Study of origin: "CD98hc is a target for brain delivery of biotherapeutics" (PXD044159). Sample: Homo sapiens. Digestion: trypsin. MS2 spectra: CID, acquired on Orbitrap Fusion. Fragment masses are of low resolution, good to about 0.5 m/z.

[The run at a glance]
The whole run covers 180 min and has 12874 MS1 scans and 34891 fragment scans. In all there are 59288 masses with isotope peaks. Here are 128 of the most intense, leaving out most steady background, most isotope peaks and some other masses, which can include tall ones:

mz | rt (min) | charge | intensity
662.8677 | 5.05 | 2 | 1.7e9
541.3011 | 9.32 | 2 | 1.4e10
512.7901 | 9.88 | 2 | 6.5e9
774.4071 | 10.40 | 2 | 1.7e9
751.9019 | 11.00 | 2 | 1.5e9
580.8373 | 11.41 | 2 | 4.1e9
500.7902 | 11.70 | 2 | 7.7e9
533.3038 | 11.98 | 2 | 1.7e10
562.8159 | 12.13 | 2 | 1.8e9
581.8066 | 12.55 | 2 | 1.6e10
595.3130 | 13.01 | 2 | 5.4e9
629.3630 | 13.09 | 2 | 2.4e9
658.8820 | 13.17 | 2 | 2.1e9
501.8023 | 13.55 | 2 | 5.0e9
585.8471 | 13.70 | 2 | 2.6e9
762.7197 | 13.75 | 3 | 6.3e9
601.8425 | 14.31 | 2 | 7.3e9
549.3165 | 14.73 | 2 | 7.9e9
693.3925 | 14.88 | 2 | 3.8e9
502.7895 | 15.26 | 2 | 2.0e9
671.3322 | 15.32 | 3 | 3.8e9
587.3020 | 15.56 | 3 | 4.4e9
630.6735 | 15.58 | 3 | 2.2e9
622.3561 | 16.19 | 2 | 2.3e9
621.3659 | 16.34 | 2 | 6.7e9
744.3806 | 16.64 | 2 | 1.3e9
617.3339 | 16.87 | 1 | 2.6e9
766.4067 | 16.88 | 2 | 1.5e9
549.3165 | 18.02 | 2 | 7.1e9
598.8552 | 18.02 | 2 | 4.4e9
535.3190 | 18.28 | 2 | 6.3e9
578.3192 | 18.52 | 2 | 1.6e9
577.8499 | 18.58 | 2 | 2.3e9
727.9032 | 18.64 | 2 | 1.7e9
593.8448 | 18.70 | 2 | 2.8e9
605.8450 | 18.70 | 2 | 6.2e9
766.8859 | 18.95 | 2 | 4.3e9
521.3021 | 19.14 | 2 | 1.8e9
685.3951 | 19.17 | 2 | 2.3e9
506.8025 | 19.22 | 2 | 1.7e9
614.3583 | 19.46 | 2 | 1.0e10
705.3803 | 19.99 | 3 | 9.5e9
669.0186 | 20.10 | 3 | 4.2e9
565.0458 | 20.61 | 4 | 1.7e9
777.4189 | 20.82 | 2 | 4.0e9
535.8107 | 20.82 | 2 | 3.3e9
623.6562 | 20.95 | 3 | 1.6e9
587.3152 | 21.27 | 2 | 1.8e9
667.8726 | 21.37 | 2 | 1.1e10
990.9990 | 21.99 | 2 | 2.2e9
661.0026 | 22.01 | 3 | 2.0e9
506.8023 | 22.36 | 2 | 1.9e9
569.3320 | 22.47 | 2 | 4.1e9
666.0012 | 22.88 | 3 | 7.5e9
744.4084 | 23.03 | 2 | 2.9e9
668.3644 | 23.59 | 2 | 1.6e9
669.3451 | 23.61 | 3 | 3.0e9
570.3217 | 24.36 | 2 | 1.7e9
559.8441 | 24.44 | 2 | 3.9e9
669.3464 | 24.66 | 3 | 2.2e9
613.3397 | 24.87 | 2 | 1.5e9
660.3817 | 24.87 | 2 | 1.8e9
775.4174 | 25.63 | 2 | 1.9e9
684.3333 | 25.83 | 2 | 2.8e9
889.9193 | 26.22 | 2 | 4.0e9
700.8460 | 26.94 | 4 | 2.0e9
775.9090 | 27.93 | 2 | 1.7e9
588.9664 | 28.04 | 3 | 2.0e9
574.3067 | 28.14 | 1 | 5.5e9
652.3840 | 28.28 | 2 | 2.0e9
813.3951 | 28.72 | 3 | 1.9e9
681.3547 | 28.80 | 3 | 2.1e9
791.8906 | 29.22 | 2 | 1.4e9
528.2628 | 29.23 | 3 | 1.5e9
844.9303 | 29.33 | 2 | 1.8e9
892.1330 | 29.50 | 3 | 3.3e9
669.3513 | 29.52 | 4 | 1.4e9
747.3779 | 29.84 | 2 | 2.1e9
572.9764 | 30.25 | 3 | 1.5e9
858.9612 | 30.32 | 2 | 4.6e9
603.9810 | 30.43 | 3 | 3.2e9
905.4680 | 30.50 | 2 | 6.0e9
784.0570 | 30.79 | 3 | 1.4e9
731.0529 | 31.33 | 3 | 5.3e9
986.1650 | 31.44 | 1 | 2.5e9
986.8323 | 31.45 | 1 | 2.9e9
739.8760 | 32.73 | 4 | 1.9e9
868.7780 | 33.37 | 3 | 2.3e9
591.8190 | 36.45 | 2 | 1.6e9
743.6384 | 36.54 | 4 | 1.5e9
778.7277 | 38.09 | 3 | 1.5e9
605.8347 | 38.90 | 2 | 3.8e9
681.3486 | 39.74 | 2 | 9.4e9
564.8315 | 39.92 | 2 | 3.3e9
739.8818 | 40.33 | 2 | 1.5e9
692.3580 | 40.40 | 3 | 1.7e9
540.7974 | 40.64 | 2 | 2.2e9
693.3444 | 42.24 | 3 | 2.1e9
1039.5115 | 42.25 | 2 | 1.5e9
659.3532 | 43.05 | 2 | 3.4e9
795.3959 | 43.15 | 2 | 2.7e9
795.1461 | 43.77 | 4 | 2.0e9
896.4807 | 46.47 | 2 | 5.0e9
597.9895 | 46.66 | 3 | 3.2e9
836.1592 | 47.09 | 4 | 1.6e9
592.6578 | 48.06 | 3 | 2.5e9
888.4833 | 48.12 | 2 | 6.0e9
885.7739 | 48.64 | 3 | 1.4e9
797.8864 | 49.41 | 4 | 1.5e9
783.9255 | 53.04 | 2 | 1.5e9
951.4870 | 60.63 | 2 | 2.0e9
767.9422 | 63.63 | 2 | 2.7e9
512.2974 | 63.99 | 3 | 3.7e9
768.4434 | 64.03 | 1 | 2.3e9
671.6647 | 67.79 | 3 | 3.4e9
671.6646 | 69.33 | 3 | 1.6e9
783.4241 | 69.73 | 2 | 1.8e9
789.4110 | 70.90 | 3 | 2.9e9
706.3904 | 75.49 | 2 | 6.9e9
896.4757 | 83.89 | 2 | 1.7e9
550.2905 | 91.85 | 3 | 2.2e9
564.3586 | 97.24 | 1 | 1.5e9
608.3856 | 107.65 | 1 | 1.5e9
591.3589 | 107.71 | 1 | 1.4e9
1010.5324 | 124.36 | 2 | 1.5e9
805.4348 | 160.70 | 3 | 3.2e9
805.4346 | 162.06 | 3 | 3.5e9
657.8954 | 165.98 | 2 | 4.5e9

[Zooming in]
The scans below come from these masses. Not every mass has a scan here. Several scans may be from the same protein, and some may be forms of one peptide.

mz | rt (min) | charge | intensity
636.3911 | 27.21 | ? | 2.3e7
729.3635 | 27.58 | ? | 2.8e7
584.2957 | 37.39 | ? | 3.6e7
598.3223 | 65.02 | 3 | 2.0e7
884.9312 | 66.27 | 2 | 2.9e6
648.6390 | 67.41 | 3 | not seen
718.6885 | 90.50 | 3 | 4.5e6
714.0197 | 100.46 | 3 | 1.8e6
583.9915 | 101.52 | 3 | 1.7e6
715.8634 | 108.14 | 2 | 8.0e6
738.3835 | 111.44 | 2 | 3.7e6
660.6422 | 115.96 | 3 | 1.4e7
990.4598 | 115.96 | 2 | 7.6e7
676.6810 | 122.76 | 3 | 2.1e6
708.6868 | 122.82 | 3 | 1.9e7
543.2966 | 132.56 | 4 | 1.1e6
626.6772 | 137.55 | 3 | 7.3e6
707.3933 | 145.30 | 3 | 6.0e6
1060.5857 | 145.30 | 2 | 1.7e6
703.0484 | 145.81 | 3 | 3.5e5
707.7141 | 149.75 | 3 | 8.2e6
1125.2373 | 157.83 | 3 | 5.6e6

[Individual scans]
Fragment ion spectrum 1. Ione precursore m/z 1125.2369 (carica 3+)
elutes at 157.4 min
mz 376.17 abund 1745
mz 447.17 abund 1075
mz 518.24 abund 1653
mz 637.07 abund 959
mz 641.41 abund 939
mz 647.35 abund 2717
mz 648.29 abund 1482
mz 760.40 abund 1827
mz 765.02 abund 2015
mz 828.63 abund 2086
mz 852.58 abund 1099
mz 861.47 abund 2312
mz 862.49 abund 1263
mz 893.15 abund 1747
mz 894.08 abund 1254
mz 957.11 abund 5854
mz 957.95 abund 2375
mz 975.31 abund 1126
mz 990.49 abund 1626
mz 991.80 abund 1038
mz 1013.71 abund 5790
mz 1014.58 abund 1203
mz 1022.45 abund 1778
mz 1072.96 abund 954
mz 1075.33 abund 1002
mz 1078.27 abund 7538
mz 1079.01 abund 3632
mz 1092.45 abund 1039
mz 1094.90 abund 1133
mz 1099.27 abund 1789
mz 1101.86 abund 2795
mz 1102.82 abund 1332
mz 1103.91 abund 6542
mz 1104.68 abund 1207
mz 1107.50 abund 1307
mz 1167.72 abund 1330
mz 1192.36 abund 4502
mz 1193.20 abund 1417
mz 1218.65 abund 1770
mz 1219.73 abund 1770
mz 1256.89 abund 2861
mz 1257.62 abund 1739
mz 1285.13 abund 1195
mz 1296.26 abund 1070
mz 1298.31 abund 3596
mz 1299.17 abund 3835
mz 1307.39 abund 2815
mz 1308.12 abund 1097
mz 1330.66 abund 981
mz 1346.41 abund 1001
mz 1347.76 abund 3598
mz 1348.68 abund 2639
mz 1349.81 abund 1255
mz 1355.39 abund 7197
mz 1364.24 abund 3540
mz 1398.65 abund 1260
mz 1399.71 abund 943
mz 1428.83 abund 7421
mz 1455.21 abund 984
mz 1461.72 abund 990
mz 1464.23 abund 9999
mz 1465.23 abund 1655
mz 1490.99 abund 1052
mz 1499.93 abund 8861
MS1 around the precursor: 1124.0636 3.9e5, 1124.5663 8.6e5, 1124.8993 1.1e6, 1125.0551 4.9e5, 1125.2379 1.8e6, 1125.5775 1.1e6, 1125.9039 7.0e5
Peaks accounted for:
- 376.17: y1 +K(+229.16)
- 447.17: y2 +A
- 518.24: y3 +A
- 647.35: y4 +E
- 760.40: y5 +I
- 861.47: y6 +T
- 990.49: y7 +E
- 1218.65: y9 +VE
- 1347.76: y10 +E
- 1398.65: b10
- 957.11: b14++
- 1013.71: b15++ +I
- 1078.27: b16++ +E
- 1192.36: b18++ +VE
- 1256.89: b19++ +E
- 1364.24: b21++ +TI
- 1428.83: b22++ +E
- 1464.23: b23++ +A
- 1499.93: b24++ +A
- 1330.66: y10-NH3
- 862.49: y6 iso1
- 1348.68: y10 iso1
- 1399.71: b10 iso1
What it could be:
1. (+229.16)-SFPSYYTSHVQ(+0.98)EEQIEVEETIEAAK(+229.16) 30%
2. (+229.16)-SFPSYYTSHVQEEQ(+0.98)IEVEETIEAAK(+229.16) 25%
Source protein: Neurofilament light polypeptide (NEFL, P07196), if the peptide is right

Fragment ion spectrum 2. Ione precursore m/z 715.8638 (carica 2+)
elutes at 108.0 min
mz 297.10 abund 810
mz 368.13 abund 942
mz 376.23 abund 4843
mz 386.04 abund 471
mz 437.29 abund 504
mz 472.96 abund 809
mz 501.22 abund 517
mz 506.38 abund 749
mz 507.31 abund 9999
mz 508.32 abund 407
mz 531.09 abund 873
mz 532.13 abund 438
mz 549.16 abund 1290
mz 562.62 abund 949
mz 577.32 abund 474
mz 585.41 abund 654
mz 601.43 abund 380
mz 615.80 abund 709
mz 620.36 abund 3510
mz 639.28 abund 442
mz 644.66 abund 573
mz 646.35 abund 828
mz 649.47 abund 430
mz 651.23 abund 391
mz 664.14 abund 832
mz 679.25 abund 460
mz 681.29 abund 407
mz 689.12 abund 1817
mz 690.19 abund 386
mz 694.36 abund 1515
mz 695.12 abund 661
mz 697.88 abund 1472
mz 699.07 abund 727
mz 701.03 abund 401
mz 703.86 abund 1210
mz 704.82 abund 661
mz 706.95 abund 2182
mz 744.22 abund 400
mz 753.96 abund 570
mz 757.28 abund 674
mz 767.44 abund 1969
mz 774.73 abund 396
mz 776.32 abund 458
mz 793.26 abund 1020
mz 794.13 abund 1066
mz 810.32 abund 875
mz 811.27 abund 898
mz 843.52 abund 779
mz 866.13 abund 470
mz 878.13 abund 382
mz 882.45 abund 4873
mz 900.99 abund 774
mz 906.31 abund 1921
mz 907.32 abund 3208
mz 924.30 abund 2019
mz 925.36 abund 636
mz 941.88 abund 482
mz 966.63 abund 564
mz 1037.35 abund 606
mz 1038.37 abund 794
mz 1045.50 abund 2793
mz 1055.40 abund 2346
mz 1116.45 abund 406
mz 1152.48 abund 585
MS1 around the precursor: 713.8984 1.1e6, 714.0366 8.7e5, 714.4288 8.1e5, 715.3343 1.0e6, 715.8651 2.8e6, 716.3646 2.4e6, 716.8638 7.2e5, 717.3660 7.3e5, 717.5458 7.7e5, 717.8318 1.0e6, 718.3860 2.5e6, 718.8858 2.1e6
Peaks accounted for:
- 376.23: y1 +K(+229.16)
- 507.31: y2 +M
- 620.36: y3 +I
- 767.44: y4 +F
- 882.45: y5 +D
- 1045.50: y6 +Y
- 615.80: y8++ +NA
- 386.04: b4
- 549.16: b5 +Y
- 664.14: b6 +D
- 811.27: b7 +F
- 924.30: b8 +I
- 1055.40: b9 +M
- 297.10: b3-H2O
- 368.13: b4-H2O
- 531.09: b5-H2O
- 793.26: b7-H2O
- 906.31: b8-H2O
- 907.32: b8-NH3
- 1037.35: b9-H2O
- 1038.37: b9-NH3
- 706.95: precursor-H2O++
- 508.32: y2 iso1
- 925.36: b8 iso1
What it could be:
1. EANAYDFIMK(+229.16) 99%
Source protein: ATP-dependent translocase ABCB1 (ABCB1, P08183)

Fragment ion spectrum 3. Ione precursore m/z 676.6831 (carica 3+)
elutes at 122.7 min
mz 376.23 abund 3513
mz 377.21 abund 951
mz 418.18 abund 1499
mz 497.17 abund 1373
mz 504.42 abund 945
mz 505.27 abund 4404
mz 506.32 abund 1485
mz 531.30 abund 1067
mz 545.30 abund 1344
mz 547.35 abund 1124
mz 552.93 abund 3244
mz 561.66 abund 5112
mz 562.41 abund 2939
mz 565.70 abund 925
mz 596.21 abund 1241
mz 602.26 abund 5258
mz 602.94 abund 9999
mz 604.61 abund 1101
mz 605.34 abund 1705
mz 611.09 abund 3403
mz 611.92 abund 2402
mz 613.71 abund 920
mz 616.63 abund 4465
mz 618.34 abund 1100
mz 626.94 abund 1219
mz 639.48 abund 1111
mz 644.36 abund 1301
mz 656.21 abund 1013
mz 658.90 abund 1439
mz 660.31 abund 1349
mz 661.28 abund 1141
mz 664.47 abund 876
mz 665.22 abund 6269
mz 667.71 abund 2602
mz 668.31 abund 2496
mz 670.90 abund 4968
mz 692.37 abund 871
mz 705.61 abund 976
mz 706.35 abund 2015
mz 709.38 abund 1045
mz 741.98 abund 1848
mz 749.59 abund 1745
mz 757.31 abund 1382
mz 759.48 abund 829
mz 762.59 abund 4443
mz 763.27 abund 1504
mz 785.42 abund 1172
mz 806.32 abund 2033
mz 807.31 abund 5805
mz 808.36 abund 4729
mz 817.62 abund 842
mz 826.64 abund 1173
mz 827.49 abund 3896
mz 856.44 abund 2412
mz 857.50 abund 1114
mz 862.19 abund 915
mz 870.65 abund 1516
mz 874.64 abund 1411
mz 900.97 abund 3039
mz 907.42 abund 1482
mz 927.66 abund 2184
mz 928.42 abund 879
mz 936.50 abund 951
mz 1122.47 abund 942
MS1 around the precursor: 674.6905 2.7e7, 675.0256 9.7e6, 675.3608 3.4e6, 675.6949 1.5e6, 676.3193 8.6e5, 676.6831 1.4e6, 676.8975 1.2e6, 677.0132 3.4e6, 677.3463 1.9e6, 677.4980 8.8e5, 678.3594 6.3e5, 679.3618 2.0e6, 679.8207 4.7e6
Peaks accounted for:
- 418.18: y3 +ENR
- 531.30: y4 +L
- 660.31: y5 +E
- 807.31: y6 +F
- 504.42: y8++ +TV
- 907.42: b6
- 1122.47: b8 +NT
- 611.09: b9++ +V
- 749.59: b11++ +FE
- 870.65: b13++ +LE
- 927.66: b14++ +N
- 602.26: b9-H2O++
- 561.66: y9++ or b8++
- 670.90: precursor-H2O+++
What it could be:
1. (+229.16)-YQESLGNTVFELENR 60%
2. (+229.16)-EEQFNMLSSDLEK(+229.16) 20%
Source protein: E3 ubiquitin-protein ligase Praja-2 (PJA2, O43164), if the peptide is right

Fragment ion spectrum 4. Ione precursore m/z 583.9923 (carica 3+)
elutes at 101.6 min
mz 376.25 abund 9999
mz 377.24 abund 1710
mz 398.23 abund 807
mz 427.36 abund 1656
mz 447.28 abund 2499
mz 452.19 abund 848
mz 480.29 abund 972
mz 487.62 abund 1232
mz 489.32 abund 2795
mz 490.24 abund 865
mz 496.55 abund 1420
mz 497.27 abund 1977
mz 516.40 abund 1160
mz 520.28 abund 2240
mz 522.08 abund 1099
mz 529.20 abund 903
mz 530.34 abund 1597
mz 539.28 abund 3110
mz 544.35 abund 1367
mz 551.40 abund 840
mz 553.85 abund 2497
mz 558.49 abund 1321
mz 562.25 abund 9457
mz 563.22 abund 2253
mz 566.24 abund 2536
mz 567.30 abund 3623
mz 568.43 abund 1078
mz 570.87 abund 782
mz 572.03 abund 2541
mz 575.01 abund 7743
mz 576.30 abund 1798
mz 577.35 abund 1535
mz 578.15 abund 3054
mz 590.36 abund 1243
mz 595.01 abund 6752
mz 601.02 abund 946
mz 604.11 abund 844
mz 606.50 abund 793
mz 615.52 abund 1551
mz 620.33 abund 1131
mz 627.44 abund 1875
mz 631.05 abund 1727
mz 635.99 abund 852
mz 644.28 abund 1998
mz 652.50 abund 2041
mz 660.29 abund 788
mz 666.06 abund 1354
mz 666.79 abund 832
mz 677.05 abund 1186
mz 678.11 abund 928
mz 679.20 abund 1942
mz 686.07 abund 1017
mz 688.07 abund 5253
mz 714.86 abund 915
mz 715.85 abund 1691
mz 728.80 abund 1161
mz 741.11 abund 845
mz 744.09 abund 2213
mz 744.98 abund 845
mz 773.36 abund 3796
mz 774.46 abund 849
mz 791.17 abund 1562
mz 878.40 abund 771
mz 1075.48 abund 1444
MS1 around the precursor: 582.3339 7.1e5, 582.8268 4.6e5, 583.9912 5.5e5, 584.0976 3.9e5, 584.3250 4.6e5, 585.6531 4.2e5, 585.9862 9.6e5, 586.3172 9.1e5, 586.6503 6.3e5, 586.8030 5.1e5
Peaks accounted for:
- 376.25: y1 +K(+229.16)
- 447.28: y2 +A
- 562.25: y3 +D
- 489.32: y8++
- 553.85: y9++ +E
- 627.44: y10++ +F
- 677.05: y11++ +V
- 741.11: y12++ +Q
- 398.23: b4
- 497.27: b5 +V
- 644.28: b6 +F
- 773.36: b7 +E
- 1075.48: b11
- 595.01: b12++ +I
- 652.50: b13++ +D
- 688.07: b14++ +A
- 480.29: b5-NH3 or y8-H2O++
- 578.15: precursor-H2O+++
- 377.24: y1 iso1
- 563.22: y3 iso1
- 774.46: b7 iso1
What it could be:
1. AVVQVFEGTSGIDAK(+229.16) 99%
Source protein: V-type proton ATPase subunit B, brain isoform (ATP6V1B2, P21281)

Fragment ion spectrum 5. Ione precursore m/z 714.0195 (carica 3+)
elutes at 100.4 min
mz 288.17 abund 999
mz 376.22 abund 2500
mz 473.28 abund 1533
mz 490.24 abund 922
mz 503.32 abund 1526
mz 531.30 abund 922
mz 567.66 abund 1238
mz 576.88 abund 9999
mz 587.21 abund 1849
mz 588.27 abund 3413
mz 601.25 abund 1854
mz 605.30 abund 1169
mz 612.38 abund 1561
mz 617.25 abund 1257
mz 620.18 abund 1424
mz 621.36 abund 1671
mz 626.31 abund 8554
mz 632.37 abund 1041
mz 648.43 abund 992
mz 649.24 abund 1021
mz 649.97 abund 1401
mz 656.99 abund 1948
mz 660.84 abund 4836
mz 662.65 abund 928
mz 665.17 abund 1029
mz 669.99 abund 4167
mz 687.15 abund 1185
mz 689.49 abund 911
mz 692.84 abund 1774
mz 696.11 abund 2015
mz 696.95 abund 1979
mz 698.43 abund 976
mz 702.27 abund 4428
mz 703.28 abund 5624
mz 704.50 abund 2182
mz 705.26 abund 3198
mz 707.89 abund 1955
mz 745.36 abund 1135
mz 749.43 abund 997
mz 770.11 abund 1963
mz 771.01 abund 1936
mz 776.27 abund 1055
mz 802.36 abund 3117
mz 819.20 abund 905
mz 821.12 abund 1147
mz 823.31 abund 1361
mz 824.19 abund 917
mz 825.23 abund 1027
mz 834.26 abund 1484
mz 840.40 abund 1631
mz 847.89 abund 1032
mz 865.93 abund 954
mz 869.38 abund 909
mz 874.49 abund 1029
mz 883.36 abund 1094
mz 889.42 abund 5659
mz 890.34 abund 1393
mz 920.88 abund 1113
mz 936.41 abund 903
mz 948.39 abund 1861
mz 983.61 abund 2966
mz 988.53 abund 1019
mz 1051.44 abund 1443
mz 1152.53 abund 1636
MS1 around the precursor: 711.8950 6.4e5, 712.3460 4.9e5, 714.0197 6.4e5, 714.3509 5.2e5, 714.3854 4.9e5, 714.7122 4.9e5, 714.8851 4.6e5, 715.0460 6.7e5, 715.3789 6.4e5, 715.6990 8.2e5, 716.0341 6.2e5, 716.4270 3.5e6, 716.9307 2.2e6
Peaks accounted for:
- 288.17: y2 +IR
- 531.30: y4 +QD
- 588.27: y5 +G
- 703.28: y6 +D
- 802.36: y7 +V
- 889.42: y8 +S
- 988.53: y9 +V
- 621.36: b3 +(+229.16)-LYD
- 948.39: b6 +PTE
- 1152.53: b8 +GM(+15.99)
- 576.88: b8++
- 626.31: b9++ +V
- 669.99: b10++ +S
- 869.38: b14++
- 983.61: b16++ +DI
- 617.25: b9-H2O++
- 660.84: b10-H2O++
- 890.34: y8 iso1
What it could be:
1. (+229.16)-LYDPTEGM(+15.99)VSVDGQDIR 99%
Source protein: ATP-dependent translocase ABCB1 (ABCB1, P08183)

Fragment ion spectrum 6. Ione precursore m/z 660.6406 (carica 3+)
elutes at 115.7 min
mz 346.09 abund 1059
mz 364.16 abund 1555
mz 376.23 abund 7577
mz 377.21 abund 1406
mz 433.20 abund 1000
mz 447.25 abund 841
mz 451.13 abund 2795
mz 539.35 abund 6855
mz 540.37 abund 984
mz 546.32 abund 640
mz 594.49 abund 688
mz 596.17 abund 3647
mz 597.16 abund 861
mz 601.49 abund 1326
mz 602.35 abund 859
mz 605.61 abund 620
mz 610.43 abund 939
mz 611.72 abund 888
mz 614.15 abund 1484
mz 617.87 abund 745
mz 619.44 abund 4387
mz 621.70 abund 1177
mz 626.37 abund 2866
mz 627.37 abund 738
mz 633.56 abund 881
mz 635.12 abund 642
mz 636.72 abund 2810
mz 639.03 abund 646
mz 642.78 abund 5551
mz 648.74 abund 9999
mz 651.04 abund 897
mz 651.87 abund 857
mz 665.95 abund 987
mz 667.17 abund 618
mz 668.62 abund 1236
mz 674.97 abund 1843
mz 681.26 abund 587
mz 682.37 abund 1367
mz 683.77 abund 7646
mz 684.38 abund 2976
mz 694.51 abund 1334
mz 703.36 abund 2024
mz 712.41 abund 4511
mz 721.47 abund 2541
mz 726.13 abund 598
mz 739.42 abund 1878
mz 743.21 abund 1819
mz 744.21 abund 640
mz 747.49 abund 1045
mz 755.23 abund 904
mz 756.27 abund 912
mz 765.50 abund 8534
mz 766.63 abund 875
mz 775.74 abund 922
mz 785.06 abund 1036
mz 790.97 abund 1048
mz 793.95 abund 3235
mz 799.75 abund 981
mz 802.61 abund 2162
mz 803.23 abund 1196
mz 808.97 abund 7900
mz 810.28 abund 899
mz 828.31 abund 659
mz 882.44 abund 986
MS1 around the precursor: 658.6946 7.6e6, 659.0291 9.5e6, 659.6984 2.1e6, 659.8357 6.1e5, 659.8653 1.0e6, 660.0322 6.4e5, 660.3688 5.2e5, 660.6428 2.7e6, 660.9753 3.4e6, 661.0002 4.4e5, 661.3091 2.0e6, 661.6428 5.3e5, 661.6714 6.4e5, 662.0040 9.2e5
Peaks accounted for:
- 376.23: y1 +K(+229.16)
- 539.35: y2 +Y
- 626.37: y3 +S
- 619.44: y8++
- 683.77: y9++ +E
- 765.50: y10++ +Y
- 808.97: y11++ +S
- 882.44: y12++ +F
- 364.16: b3 +(+42.01)-SSF
- 451.13: b4 +S
- 614.15: b5 +Y
- 743.21: b6 +E
- 721.47: b12++
- 346.09: b3-H2O
- 596.17: b5-H2O
- 712.41: b12-H2O++
- 793.95: b13-H2O++
- 377.21: y1 iso1
- 540.37: y2 iso1
- 597.16: b5-H2O iso1
- 744.21: b6 iso1
What it could be:
1. (+42.01)-SSFSYEPYYSTSYK(+229.16) 99%
Source protein: Neurofilament light polypeptide (NEFL, P07196)

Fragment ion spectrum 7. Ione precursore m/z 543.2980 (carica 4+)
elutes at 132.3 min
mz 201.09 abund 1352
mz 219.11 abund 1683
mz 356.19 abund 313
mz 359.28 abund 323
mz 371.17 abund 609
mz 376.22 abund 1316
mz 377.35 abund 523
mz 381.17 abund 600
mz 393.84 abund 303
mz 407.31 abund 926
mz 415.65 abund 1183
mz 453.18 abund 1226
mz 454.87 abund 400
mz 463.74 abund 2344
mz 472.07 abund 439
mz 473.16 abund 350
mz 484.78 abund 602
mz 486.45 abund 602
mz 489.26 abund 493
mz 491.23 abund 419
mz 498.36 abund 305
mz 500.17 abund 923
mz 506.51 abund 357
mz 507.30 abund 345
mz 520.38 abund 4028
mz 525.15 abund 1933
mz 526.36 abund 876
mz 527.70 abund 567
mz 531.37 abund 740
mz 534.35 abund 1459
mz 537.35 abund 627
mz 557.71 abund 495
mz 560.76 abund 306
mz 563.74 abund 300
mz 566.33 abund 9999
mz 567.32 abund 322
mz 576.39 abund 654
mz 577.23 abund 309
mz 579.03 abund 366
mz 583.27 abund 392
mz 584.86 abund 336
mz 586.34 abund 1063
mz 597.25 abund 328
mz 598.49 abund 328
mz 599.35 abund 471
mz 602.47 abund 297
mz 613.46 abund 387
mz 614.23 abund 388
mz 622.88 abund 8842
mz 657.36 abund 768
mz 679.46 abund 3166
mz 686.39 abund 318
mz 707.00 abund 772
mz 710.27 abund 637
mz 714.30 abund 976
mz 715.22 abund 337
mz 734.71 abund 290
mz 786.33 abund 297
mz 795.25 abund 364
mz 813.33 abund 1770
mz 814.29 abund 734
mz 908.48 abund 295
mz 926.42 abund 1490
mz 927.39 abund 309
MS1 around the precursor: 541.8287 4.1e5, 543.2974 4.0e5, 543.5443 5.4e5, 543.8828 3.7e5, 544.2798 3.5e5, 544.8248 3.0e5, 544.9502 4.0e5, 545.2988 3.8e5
Peaks accounted for:
- 376.22: y1 +K(+229.16)
- 491.23: y2 +D
- 566.33: y7++
- 622.88: y8++ +L
- 415.65: y8+++
- 679.46: y9++ +I
- 453.18: y9+++
- 786.33: y11++ +DV
- 201.09: b2 +VT
- 500.17: b5 +EGL
- 599.35: b6 +V
- 714.30: b7 +D
- 813.33: b8 +V
- 407.31: b8++
- 926.42: b9 +I
- 463.74: b9++
- 520.38: b10++ +L
- 908.48: b9-H2O
- 715.22: b7 iso1
- 814.29: b8 iso1
- 927.39: b9 iso1
What it could be:
1. VTEGLVDVILYHQPDDK(+229.16) 99%
Source protein: Heterogeneous nuclear ribonucleoprotein R (HNRNPR, O43390)

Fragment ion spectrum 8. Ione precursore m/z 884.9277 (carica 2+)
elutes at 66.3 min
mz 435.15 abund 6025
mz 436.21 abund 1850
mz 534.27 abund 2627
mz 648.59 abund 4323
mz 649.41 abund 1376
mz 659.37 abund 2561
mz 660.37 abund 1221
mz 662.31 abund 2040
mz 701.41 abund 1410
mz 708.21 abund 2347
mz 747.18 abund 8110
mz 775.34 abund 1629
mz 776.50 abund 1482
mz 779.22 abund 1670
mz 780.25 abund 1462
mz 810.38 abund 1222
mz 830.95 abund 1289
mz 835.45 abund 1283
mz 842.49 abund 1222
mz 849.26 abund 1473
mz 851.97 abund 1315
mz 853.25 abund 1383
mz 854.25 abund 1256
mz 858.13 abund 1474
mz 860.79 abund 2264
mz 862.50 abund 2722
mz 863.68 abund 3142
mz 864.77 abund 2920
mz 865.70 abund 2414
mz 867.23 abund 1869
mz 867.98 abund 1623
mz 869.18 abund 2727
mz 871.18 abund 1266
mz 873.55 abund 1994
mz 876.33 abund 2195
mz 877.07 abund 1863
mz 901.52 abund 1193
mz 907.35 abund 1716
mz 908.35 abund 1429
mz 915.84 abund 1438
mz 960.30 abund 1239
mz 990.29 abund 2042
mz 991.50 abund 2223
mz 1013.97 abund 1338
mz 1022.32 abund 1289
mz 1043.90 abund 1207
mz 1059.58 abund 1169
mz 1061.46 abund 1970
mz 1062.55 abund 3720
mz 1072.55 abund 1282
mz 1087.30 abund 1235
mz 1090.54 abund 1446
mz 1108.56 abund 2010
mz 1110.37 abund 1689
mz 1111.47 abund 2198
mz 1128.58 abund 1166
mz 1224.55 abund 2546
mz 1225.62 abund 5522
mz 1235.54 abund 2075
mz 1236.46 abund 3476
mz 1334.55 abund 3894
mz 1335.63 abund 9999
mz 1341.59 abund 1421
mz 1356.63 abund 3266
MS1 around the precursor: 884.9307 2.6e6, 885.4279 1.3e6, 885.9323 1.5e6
Peaks accounted for:
- 435.15: y3 +PYR
- 534.27: y4 +V
- 662.31: y5 +Q
- 775.34: y6 +L
- 862.50: y7 +S
- 1061.46: y9 +AQ
- 1224.55: y10 +Y
- 747.18: y12++ +HM
- 708.21: b5
- 779.22: b6 +A
- 907.35: b7 +Q
- 1235.54: b10 +SLQ
- 1334.55: b11 +V
- 436.21: y3 iso1
What it could be:
1. FEHMYAQSLQVPYR 99%
Source protein: ATP-dependent translocase ABCB1 (ABCB1, P08183)

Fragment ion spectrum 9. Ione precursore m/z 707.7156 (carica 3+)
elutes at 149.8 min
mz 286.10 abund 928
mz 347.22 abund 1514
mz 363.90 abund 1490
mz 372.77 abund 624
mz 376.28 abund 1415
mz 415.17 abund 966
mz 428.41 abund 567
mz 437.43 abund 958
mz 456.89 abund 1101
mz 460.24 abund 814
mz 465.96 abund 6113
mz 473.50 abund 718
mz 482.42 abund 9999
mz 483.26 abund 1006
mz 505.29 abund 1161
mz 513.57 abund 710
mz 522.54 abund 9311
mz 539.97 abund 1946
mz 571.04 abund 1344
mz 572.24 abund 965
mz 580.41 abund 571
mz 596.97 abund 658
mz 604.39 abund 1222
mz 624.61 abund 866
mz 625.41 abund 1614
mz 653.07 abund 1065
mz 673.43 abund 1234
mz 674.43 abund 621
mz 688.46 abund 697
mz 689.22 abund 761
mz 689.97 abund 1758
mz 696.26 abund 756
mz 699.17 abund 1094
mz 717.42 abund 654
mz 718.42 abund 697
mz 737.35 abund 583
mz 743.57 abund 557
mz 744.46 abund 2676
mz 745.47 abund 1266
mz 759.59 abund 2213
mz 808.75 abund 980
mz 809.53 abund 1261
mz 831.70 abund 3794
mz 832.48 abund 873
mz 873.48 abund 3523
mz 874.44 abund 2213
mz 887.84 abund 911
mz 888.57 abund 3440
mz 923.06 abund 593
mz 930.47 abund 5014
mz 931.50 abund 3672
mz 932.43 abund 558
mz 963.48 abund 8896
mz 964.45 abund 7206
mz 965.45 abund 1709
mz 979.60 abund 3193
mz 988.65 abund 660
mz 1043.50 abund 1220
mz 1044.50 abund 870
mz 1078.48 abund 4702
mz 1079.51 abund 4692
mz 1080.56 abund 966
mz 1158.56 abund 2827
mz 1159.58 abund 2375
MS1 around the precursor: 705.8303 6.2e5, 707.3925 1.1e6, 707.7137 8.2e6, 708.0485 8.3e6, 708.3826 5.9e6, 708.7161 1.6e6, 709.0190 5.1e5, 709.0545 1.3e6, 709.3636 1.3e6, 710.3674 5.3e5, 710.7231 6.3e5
Peaks accounted for:
- 376.28: y1 +K(+229.16)
- 505.29: y2 +E
- 604.39: y3 +V
- 717.42: y4 +I
- 437.43: y6++ +GV
- 988.65: y7 +D
- 689.97: y11++
- 743.57: b5
- 759.59: b13++
- 737.35: y12-H2O++
- 873.48: y6 or b15++
What it could be:
1. (+229.16)-N(+0.98)ADVIAGFDDGVIVEK(+229.16) 45%
Source protein: ATP-dependent translocase ABCB1 (ABCB1, P08183), if the peptide is right

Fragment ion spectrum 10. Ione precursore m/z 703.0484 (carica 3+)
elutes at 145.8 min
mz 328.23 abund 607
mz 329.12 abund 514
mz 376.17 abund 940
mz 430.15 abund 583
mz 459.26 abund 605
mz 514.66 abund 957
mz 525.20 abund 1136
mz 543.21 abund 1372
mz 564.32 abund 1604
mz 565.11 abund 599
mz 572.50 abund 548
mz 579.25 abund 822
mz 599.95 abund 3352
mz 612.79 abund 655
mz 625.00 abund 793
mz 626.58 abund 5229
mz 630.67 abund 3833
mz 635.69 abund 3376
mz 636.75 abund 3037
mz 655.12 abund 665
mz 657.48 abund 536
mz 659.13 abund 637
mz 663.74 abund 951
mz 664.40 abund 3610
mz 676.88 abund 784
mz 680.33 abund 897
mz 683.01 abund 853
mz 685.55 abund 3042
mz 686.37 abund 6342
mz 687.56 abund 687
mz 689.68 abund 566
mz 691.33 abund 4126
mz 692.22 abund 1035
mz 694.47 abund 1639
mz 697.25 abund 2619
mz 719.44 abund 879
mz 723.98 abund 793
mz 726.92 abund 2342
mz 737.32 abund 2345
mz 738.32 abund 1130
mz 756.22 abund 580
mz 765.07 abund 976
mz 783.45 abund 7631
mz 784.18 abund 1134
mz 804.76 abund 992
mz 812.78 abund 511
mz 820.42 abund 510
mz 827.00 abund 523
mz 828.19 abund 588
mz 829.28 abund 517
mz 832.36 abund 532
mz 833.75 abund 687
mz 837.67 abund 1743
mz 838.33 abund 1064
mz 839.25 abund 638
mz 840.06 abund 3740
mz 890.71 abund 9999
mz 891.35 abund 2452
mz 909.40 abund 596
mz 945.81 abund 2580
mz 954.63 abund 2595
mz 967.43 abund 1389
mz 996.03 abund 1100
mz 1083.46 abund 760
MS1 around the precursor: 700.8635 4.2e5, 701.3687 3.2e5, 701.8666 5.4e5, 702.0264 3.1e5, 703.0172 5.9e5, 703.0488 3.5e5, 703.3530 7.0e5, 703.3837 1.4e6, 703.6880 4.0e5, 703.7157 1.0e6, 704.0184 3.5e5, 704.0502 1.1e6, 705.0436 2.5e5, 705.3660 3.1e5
Peaks accounted for:
- 579.25: y4
- 680.33: y5 +T
- 737.32: y6 +G
- 838.33: y7 +T
- 909.40: y8 +A
- 564.32: b8++
- 599.95: b9++ +A
- 635.69: b10++ +A
- 686.37: b11++ +T
- 765.07: b13++ +GT
- 967.43: b16++ +YQL
- 719.44: y6-H2O
- 820.42: y7-H2O
- 626.58: b10-H2O++
- 676.88: b11-H2O++
- 837.67: b14-H2O++
- 572.50: a3
- 697.25: precursor-H2O+++
- 738.32: y6 iso1
- 839.25: y7 iso1
What it could be:
1. (+229.16)-LQEVEAEVAATGTYQLR 90%
Source protein: Nitric oxide synthase 3 (NOS3, P29474)

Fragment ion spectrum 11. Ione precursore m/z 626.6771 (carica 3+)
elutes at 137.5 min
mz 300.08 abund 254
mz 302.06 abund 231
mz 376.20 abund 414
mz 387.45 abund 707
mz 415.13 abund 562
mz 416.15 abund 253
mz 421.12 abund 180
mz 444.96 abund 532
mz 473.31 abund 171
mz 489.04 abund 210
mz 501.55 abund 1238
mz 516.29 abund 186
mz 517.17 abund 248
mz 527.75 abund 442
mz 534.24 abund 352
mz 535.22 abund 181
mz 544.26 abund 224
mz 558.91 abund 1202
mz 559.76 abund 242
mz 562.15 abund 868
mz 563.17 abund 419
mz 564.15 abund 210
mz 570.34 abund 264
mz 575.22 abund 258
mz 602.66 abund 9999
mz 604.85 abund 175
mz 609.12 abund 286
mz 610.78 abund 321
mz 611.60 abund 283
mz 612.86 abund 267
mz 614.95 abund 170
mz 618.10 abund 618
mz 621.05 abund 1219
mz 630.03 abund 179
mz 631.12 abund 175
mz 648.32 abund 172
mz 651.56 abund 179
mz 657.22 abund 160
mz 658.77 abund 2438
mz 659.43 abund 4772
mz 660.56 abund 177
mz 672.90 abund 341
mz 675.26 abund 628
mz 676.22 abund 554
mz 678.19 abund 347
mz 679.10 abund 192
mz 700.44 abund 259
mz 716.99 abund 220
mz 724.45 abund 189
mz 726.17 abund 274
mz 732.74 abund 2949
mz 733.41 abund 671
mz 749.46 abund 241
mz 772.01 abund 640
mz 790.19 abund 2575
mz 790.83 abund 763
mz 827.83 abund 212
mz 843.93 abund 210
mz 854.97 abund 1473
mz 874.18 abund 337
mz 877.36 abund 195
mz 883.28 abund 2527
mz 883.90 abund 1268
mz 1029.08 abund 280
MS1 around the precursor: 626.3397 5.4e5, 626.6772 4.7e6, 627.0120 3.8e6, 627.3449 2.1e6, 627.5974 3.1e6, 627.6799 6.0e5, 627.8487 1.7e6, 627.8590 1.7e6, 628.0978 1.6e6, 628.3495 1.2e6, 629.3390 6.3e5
Peaks accounted for:
- 376.20: y1 +K(+229.16)
- 501.55: y6++
- 558.91: y7++ +D
- 602.66: y8++ +S
- 658.77: y9++ +I
- 732.74: y10++ +F
- 790.19: y11++ +D
- 883.28: y13++ +GE
- 300.08: b3 +IGE
- 415.13: b4 +D
- 562.15: b5 +F
- 675.26: b6 +I
- 877.36: b8 +SD
- 621.05: precursor-H2O+++
- 563.17: b5 iso1
What it could be:
1. IGEDFISDLDQLRK(+229.16) 99%
Source protein: Glycogen phosphorylase, muscle form (PYGM, P11217)

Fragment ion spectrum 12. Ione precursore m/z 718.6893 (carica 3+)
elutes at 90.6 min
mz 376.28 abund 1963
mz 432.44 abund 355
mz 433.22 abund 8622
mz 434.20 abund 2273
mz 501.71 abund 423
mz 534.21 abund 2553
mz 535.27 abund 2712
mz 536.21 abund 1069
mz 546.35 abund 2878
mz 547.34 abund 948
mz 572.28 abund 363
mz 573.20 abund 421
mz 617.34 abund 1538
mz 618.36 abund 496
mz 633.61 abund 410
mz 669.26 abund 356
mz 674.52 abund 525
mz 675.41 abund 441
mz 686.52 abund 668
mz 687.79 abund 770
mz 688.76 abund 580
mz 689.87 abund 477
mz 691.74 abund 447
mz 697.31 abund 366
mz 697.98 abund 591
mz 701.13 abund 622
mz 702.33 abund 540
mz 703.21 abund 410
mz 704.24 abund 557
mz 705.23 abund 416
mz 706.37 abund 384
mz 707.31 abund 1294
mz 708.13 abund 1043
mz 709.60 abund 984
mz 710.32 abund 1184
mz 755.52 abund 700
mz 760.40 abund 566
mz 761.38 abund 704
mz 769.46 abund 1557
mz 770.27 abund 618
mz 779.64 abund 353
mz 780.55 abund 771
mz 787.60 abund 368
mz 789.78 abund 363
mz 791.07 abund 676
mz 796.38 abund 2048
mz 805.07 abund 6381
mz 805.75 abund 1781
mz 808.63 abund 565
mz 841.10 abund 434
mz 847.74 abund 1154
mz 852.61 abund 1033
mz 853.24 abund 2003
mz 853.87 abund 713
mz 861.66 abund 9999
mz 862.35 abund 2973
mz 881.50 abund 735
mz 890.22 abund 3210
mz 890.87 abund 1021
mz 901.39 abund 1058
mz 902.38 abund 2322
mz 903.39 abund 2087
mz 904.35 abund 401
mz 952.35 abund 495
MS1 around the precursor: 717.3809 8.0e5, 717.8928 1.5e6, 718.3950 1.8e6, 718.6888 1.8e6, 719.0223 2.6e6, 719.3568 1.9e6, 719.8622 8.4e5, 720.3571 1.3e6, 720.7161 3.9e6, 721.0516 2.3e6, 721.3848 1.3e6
Peaks accounted for:
- 376.28: y1 +K(+229.16)
- 433.22: y2 +G
- 546.35: y3 +I
- 617.34: y4 +A
- 780.55: y5 +Y
- 572.28: b10++
- 687.79: b12++ +AC(+57.02)
- 769.46: b13++ +Y
- 805.07: b14++ +A
- 861.66: b15++ +I
- 890.22: b16++ +G
- 547.34: y3 iso1
- 618.36: y4 iso1
What it could be:
1. DHADVSNQLYAC(+57.02)YAIGK(+229.16) 99%
Source protein: V-type proton ATPase subunit B, brain isoform (ATP6V1B2, P21281)

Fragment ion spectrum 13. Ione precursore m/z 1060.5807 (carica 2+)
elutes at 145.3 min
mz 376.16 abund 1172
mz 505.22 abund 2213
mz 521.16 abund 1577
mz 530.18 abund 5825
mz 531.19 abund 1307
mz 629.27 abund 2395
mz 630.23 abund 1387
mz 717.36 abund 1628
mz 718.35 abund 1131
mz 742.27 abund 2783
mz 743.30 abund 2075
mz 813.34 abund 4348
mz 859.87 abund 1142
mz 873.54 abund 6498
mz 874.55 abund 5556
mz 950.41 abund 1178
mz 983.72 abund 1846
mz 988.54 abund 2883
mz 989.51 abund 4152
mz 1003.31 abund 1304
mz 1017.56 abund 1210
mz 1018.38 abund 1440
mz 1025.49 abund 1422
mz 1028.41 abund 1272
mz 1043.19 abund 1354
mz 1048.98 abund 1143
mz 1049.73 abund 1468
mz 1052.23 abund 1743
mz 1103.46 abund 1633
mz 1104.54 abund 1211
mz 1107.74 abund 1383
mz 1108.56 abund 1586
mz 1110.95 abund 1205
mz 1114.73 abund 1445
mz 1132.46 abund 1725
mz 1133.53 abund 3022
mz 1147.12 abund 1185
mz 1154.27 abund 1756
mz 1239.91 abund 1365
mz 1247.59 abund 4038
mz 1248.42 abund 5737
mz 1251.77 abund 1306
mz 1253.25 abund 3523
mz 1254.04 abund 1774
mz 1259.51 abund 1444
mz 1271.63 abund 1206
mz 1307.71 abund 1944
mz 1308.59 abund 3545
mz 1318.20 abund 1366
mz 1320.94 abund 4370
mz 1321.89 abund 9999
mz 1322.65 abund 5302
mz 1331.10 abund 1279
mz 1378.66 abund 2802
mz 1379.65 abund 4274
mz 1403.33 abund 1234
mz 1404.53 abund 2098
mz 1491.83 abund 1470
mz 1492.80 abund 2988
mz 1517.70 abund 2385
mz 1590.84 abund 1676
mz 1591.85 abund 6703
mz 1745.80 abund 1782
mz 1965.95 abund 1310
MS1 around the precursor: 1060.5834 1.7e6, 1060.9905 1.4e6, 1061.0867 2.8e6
Peaks accounted for:
- 376.16: y1 +K(+229.16)
- 505.22: y2 +E
- 717.36: y4 +IV
- 873.54: y6 +GV
- 988.54: y7 +D
- 1103.46: y8 +D
- 1307.71: y10 +GF
- 1378.66: y11 +A
- 1491.83: y12 +I
- 1590.84: y13 +V
- 530.18: b3 +(+229.16)-NAD
- 629.27: b4 +V
- 742.27: b5 +I
- 813.34: b6 +A
- 1017.56: b8 +GF
- 1132.46: b9 +D
- 1247.59: b10 +D
- 989.51: a8
- 531.19: b3 iso1
- 1104.54: y8 iso1
What it could be:
1. (+229.16)-NADVIAGFDDGVIVEK(+229.16) 99%
Source protein: ATP-dependent translocase ABCB1 (ABCB1, P08183)

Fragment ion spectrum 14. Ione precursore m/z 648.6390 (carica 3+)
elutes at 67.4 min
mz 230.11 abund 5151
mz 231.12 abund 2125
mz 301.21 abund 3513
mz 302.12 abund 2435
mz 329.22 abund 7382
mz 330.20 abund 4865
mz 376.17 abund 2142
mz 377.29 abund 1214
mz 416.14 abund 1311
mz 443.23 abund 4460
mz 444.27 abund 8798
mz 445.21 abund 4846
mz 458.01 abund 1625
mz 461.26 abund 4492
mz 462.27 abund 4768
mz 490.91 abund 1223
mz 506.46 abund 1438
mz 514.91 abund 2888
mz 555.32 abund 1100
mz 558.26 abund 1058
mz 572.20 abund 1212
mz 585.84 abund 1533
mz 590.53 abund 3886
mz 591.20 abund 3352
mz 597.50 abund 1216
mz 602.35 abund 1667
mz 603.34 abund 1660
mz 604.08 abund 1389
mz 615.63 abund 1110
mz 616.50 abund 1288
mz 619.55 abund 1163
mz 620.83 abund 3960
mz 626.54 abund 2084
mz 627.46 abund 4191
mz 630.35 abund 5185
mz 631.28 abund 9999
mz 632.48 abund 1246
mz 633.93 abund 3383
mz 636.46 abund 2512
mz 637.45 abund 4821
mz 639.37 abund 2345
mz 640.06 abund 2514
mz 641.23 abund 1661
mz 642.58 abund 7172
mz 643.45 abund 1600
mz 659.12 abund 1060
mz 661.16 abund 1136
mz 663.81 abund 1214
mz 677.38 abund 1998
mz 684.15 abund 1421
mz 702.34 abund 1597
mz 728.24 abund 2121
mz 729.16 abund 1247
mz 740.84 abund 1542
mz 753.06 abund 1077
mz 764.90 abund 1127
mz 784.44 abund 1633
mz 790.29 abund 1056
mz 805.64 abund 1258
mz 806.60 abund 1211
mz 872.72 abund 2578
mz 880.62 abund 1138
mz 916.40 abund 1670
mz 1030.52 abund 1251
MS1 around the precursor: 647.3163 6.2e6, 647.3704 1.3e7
Peaks accounted for:
- 591.20: y4
- 728.24: y5 +H
- 514.91: y7++ +NW
- 572.20: y8++ +N(+0.98)
- 764.90: y12++
- 301.21: b1 +(+229.16)-A
- 416.14: b2 +D
- 702.34: b5 +ATN
- 916.40: b7 +VN(+0.98)
- 1030.52: b8 +N
- 677.38: b10++ +WH
- 784.44: b6-NH3
- 642.58: precursor-H2O+++
- 729.16: y5 iso1
What it could be:
1. (+229.16)-ADATNVN(+0.98)NWHWTER 80%
2. (+229.16)-ADATNVNN(+0.98)WHWTER 5%
Source protein: Activator of 90 kDa heat shock protein ATPase homolog 1 (AHSA1, O95433)

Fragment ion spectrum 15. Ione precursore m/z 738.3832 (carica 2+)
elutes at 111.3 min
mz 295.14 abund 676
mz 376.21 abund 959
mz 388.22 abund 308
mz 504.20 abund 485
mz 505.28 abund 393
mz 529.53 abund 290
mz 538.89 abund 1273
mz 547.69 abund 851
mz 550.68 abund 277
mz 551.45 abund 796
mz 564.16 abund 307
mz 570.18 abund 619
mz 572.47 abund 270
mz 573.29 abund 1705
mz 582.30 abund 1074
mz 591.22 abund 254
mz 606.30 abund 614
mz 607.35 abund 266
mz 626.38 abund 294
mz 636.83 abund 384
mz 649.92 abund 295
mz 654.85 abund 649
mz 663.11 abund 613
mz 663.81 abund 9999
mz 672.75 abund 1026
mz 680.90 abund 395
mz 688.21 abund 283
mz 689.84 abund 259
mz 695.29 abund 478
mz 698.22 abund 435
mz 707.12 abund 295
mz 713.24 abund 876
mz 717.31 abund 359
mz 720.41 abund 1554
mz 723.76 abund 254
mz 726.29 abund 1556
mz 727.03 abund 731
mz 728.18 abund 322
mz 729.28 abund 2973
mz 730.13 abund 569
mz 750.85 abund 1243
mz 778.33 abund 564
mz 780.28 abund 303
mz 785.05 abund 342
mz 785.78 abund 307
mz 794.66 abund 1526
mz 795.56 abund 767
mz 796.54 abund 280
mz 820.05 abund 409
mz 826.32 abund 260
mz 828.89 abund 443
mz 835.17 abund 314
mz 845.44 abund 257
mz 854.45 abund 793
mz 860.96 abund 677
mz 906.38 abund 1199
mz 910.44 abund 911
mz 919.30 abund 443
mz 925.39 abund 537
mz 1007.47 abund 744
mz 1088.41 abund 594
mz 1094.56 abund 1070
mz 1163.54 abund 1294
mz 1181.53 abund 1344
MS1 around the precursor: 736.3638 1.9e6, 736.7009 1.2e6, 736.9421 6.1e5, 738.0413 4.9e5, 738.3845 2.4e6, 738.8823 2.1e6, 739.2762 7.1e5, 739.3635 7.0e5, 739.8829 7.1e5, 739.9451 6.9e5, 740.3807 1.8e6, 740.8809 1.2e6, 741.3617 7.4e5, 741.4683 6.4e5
Peaks accounted for:
- 295.14: y2 +YL
- 570.18: y5 +TSS
- 698.22: y6 +Q
- 925.39: y9 +GGL
- 1088.41: y10 +Y
- 388.22: b2 +(+229.16)-SA
- 778.33: b6
- 906.38: b7 +Q
- 1007.47: b8 +T
- 1094.56: b9 +S
- 1181.53: b10 +S
- 1163.54: b10-H2O
- 729.28: precursor-H2O++
What it could be:
1. (+229.16)-SAYGGLQTSSYL 99%
Source protein: Neurofilament light polypeptide (NEFL, P07196)

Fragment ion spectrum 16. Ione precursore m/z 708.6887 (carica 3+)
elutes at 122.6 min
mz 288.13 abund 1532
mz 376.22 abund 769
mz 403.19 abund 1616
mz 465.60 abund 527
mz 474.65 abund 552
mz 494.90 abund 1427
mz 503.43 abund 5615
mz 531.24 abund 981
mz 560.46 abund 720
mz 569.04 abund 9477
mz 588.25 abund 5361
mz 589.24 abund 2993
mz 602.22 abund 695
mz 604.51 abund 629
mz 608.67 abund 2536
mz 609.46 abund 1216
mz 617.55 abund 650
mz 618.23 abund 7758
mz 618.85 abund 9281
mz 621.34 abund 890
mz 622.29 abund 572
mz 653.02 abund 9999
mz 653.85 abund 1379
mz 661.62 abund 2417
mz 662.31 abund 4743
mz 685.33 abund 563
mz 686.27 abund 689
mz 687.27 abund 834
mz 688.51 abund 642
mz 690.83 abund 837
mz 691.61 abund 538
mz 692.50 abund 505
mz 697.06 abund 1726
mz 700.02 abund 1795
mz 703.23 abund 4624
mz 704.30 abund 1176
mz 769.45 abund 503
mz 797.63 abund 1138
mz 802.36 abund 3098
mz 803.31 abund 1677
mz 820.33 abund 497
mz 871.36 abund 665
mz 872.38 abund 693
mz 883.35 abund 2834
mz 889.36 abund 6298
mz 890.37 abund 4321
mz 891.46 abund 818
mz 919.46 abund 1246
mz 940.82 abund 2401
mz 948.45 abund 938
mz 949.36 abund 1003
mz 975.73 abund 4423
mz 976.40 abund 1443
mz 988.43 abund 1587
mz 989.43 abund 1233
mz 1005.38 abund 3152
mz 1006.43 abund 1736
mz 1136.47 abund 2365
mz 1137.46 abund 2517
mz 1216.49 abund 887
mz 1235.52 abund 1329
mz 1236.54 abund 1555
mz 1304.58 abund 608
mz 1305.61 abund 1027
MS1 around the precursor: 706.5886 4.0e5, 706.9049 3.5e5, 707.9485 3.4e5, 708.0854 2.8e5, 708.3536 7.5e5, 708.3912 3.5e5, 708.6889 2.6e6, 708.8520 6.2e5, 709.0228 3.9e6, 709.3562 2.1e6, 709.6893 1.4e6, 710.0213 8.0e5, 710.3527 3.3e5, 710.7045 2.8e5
Compared with scan 5, the neutral mass is about 15.99 Da lighter. Recurring here: scan 5's b6, y2, y4, y5, y6, y7, y8 and y9. Moved by the same mass, divided by the ion's charge: that scan's b8 to 1136.47, b8++ to 569.04, b9++ to 618.23, b10++ to 662.31, b16++ to 975.73.
Peaks accounted for:
- 288.13: y2 +IR
- 403.19: y3 +D
- 531.24: y4 +Q
- 588.25: y5 +G
- 703.23: y6 +D
- 802.36: y7 +V
- 889.36: y8 +S
- 988.43: y9 +V
- 494.90: y9++
- 1305.61: y12 +EGM
- 621.34: b3 +(+229.16)-LYD
- 948.45: b6 +PTE
- 474.65: b6++
- 1005.38: b7 +G
- 503.43: b7++
- 1136.47: b8 +M
- 569.04: b8++
- 1235.52: b9 +V
- 618.23: b9++
- 662.31: b10++ +S
- 797.63: b13++ +VDG
- 975.73: b16++ +QDI
- 685.33: y6-H2O
- 686.27: y6-NH3
- 871.36: y8-H2O
- 872.38: y8-NH3
- 1304.58: b10-H2O
- 653.02: y12++ or b10-H2O++
- 704.30: y6 iso1
- 803.31: y7 iso1
- 890.37: y8 iso1
- 989.43: y9 iso1
- 1006.43: b7 iso1
What it could be:
1. (+229.16)-LYDPTEGMVSVDGQDIR 99%
Source protein: ATP-dependent translocase ABCB1 (ABCB1, P08183)

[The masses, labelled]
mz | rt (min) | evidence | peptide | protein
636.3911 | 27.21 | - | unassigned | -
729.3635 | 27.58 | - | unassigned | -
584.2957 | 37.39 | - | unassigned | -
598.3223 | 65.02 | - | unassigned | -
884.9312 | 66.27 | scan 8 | FEHMYAQSLQVPYR | ABCB1
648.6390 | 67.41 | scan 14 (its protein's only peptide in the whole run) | (+229.16)-ADATNVN(+0.98)NWHWTER (site uncertain) | AHSA1 (rests on one peptide)
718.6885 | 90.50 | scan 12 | DHADVSNQLYAC(+57.02)YAIGK(+229.16) | ATP6V1B2
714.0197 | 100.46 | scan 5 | (+229.16)-LYDPTEGM(+15.99)VSVDGQDIR | ABCB1
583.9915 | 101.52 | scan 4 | AVVQVFEGTSGIDAK(+229.16) | ATP6V1B2
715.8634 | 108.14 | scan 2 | EANAYDFIMK(+229.16) | ABCB1
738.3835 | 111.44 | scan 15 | (+229.16)-SAYGGLQTSSYL | NEFL
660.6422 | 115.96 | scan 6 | (+42.01)-SSFSYEPYYSTSYK(+229.16) | NEFL
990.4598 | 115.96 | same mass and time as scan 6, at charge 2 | (+42.01)-SSFSYEPYYSTSYK(+229.16) | NEFL
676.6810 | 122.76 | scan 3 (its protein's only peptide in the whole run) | (+229.16)-YQESLGNTVFELENR (uncertain) | PJA2, if the peptide is right (rests on one peptide)
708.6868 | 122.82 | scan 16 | (+229.16)-LYDPTEGMVSVDGQDIR | ABCB1
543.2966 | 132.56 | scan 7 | VTEGLVDVILYHQPDDK(+229.16) | HNRNPR
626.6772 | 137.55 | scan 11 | IGEDFISDLDQLRK(+229.16) | PYGM
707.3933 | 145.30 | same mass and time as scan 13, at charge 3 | (+229.16)-NADVIAGFDDGVIVEK(+229.16) | ABCB1
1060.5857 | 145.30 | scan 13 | (+229.16)-NADVIAGFDDGVIVEK(+229.16) | ABCB1
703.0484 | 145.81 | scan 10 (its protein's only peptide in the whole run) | (+229.16)-LQEVEAEVAATGTYQLR | NOS3 (rests on one peptide)
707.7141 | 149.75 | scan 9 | (+229.16)-N(+0.98)ADVIAGFDDGVIVEK(+229.16) (only a guess) | ABCB1, if the peptide is right
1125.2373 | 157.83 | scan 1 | (+229.16)-SFPSYYTSHVQ(+0.98)EEQIEVEETIEAAK(+229.16) (only a guess) | NEFL, if the peptide is right

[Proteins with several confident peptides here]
- Scans 2, 5, 8, 13 and 16: 4 peptides of ATP-dependent translocase ABCB1 (ABCB1, P08183). These scans cover residues 443-459, 506-515, 594-609 and 916-929 of its 1280 residues. Scan 9 may belong here too.
- Scans 4 and 12: 2 peptides of V-type proton ATPase subunit B, brain isoform (ATP6V1B2, P21281). These scans cover residues 94-108 and 414-430 of its 511 residues.
- Scans 6 and 15: 2 peptides of Neurofilament light polypeptide (NEFL, P07196). These scans cover residues 2-15 and 422-433 of its 543 residues. Scan 1 may belong here too.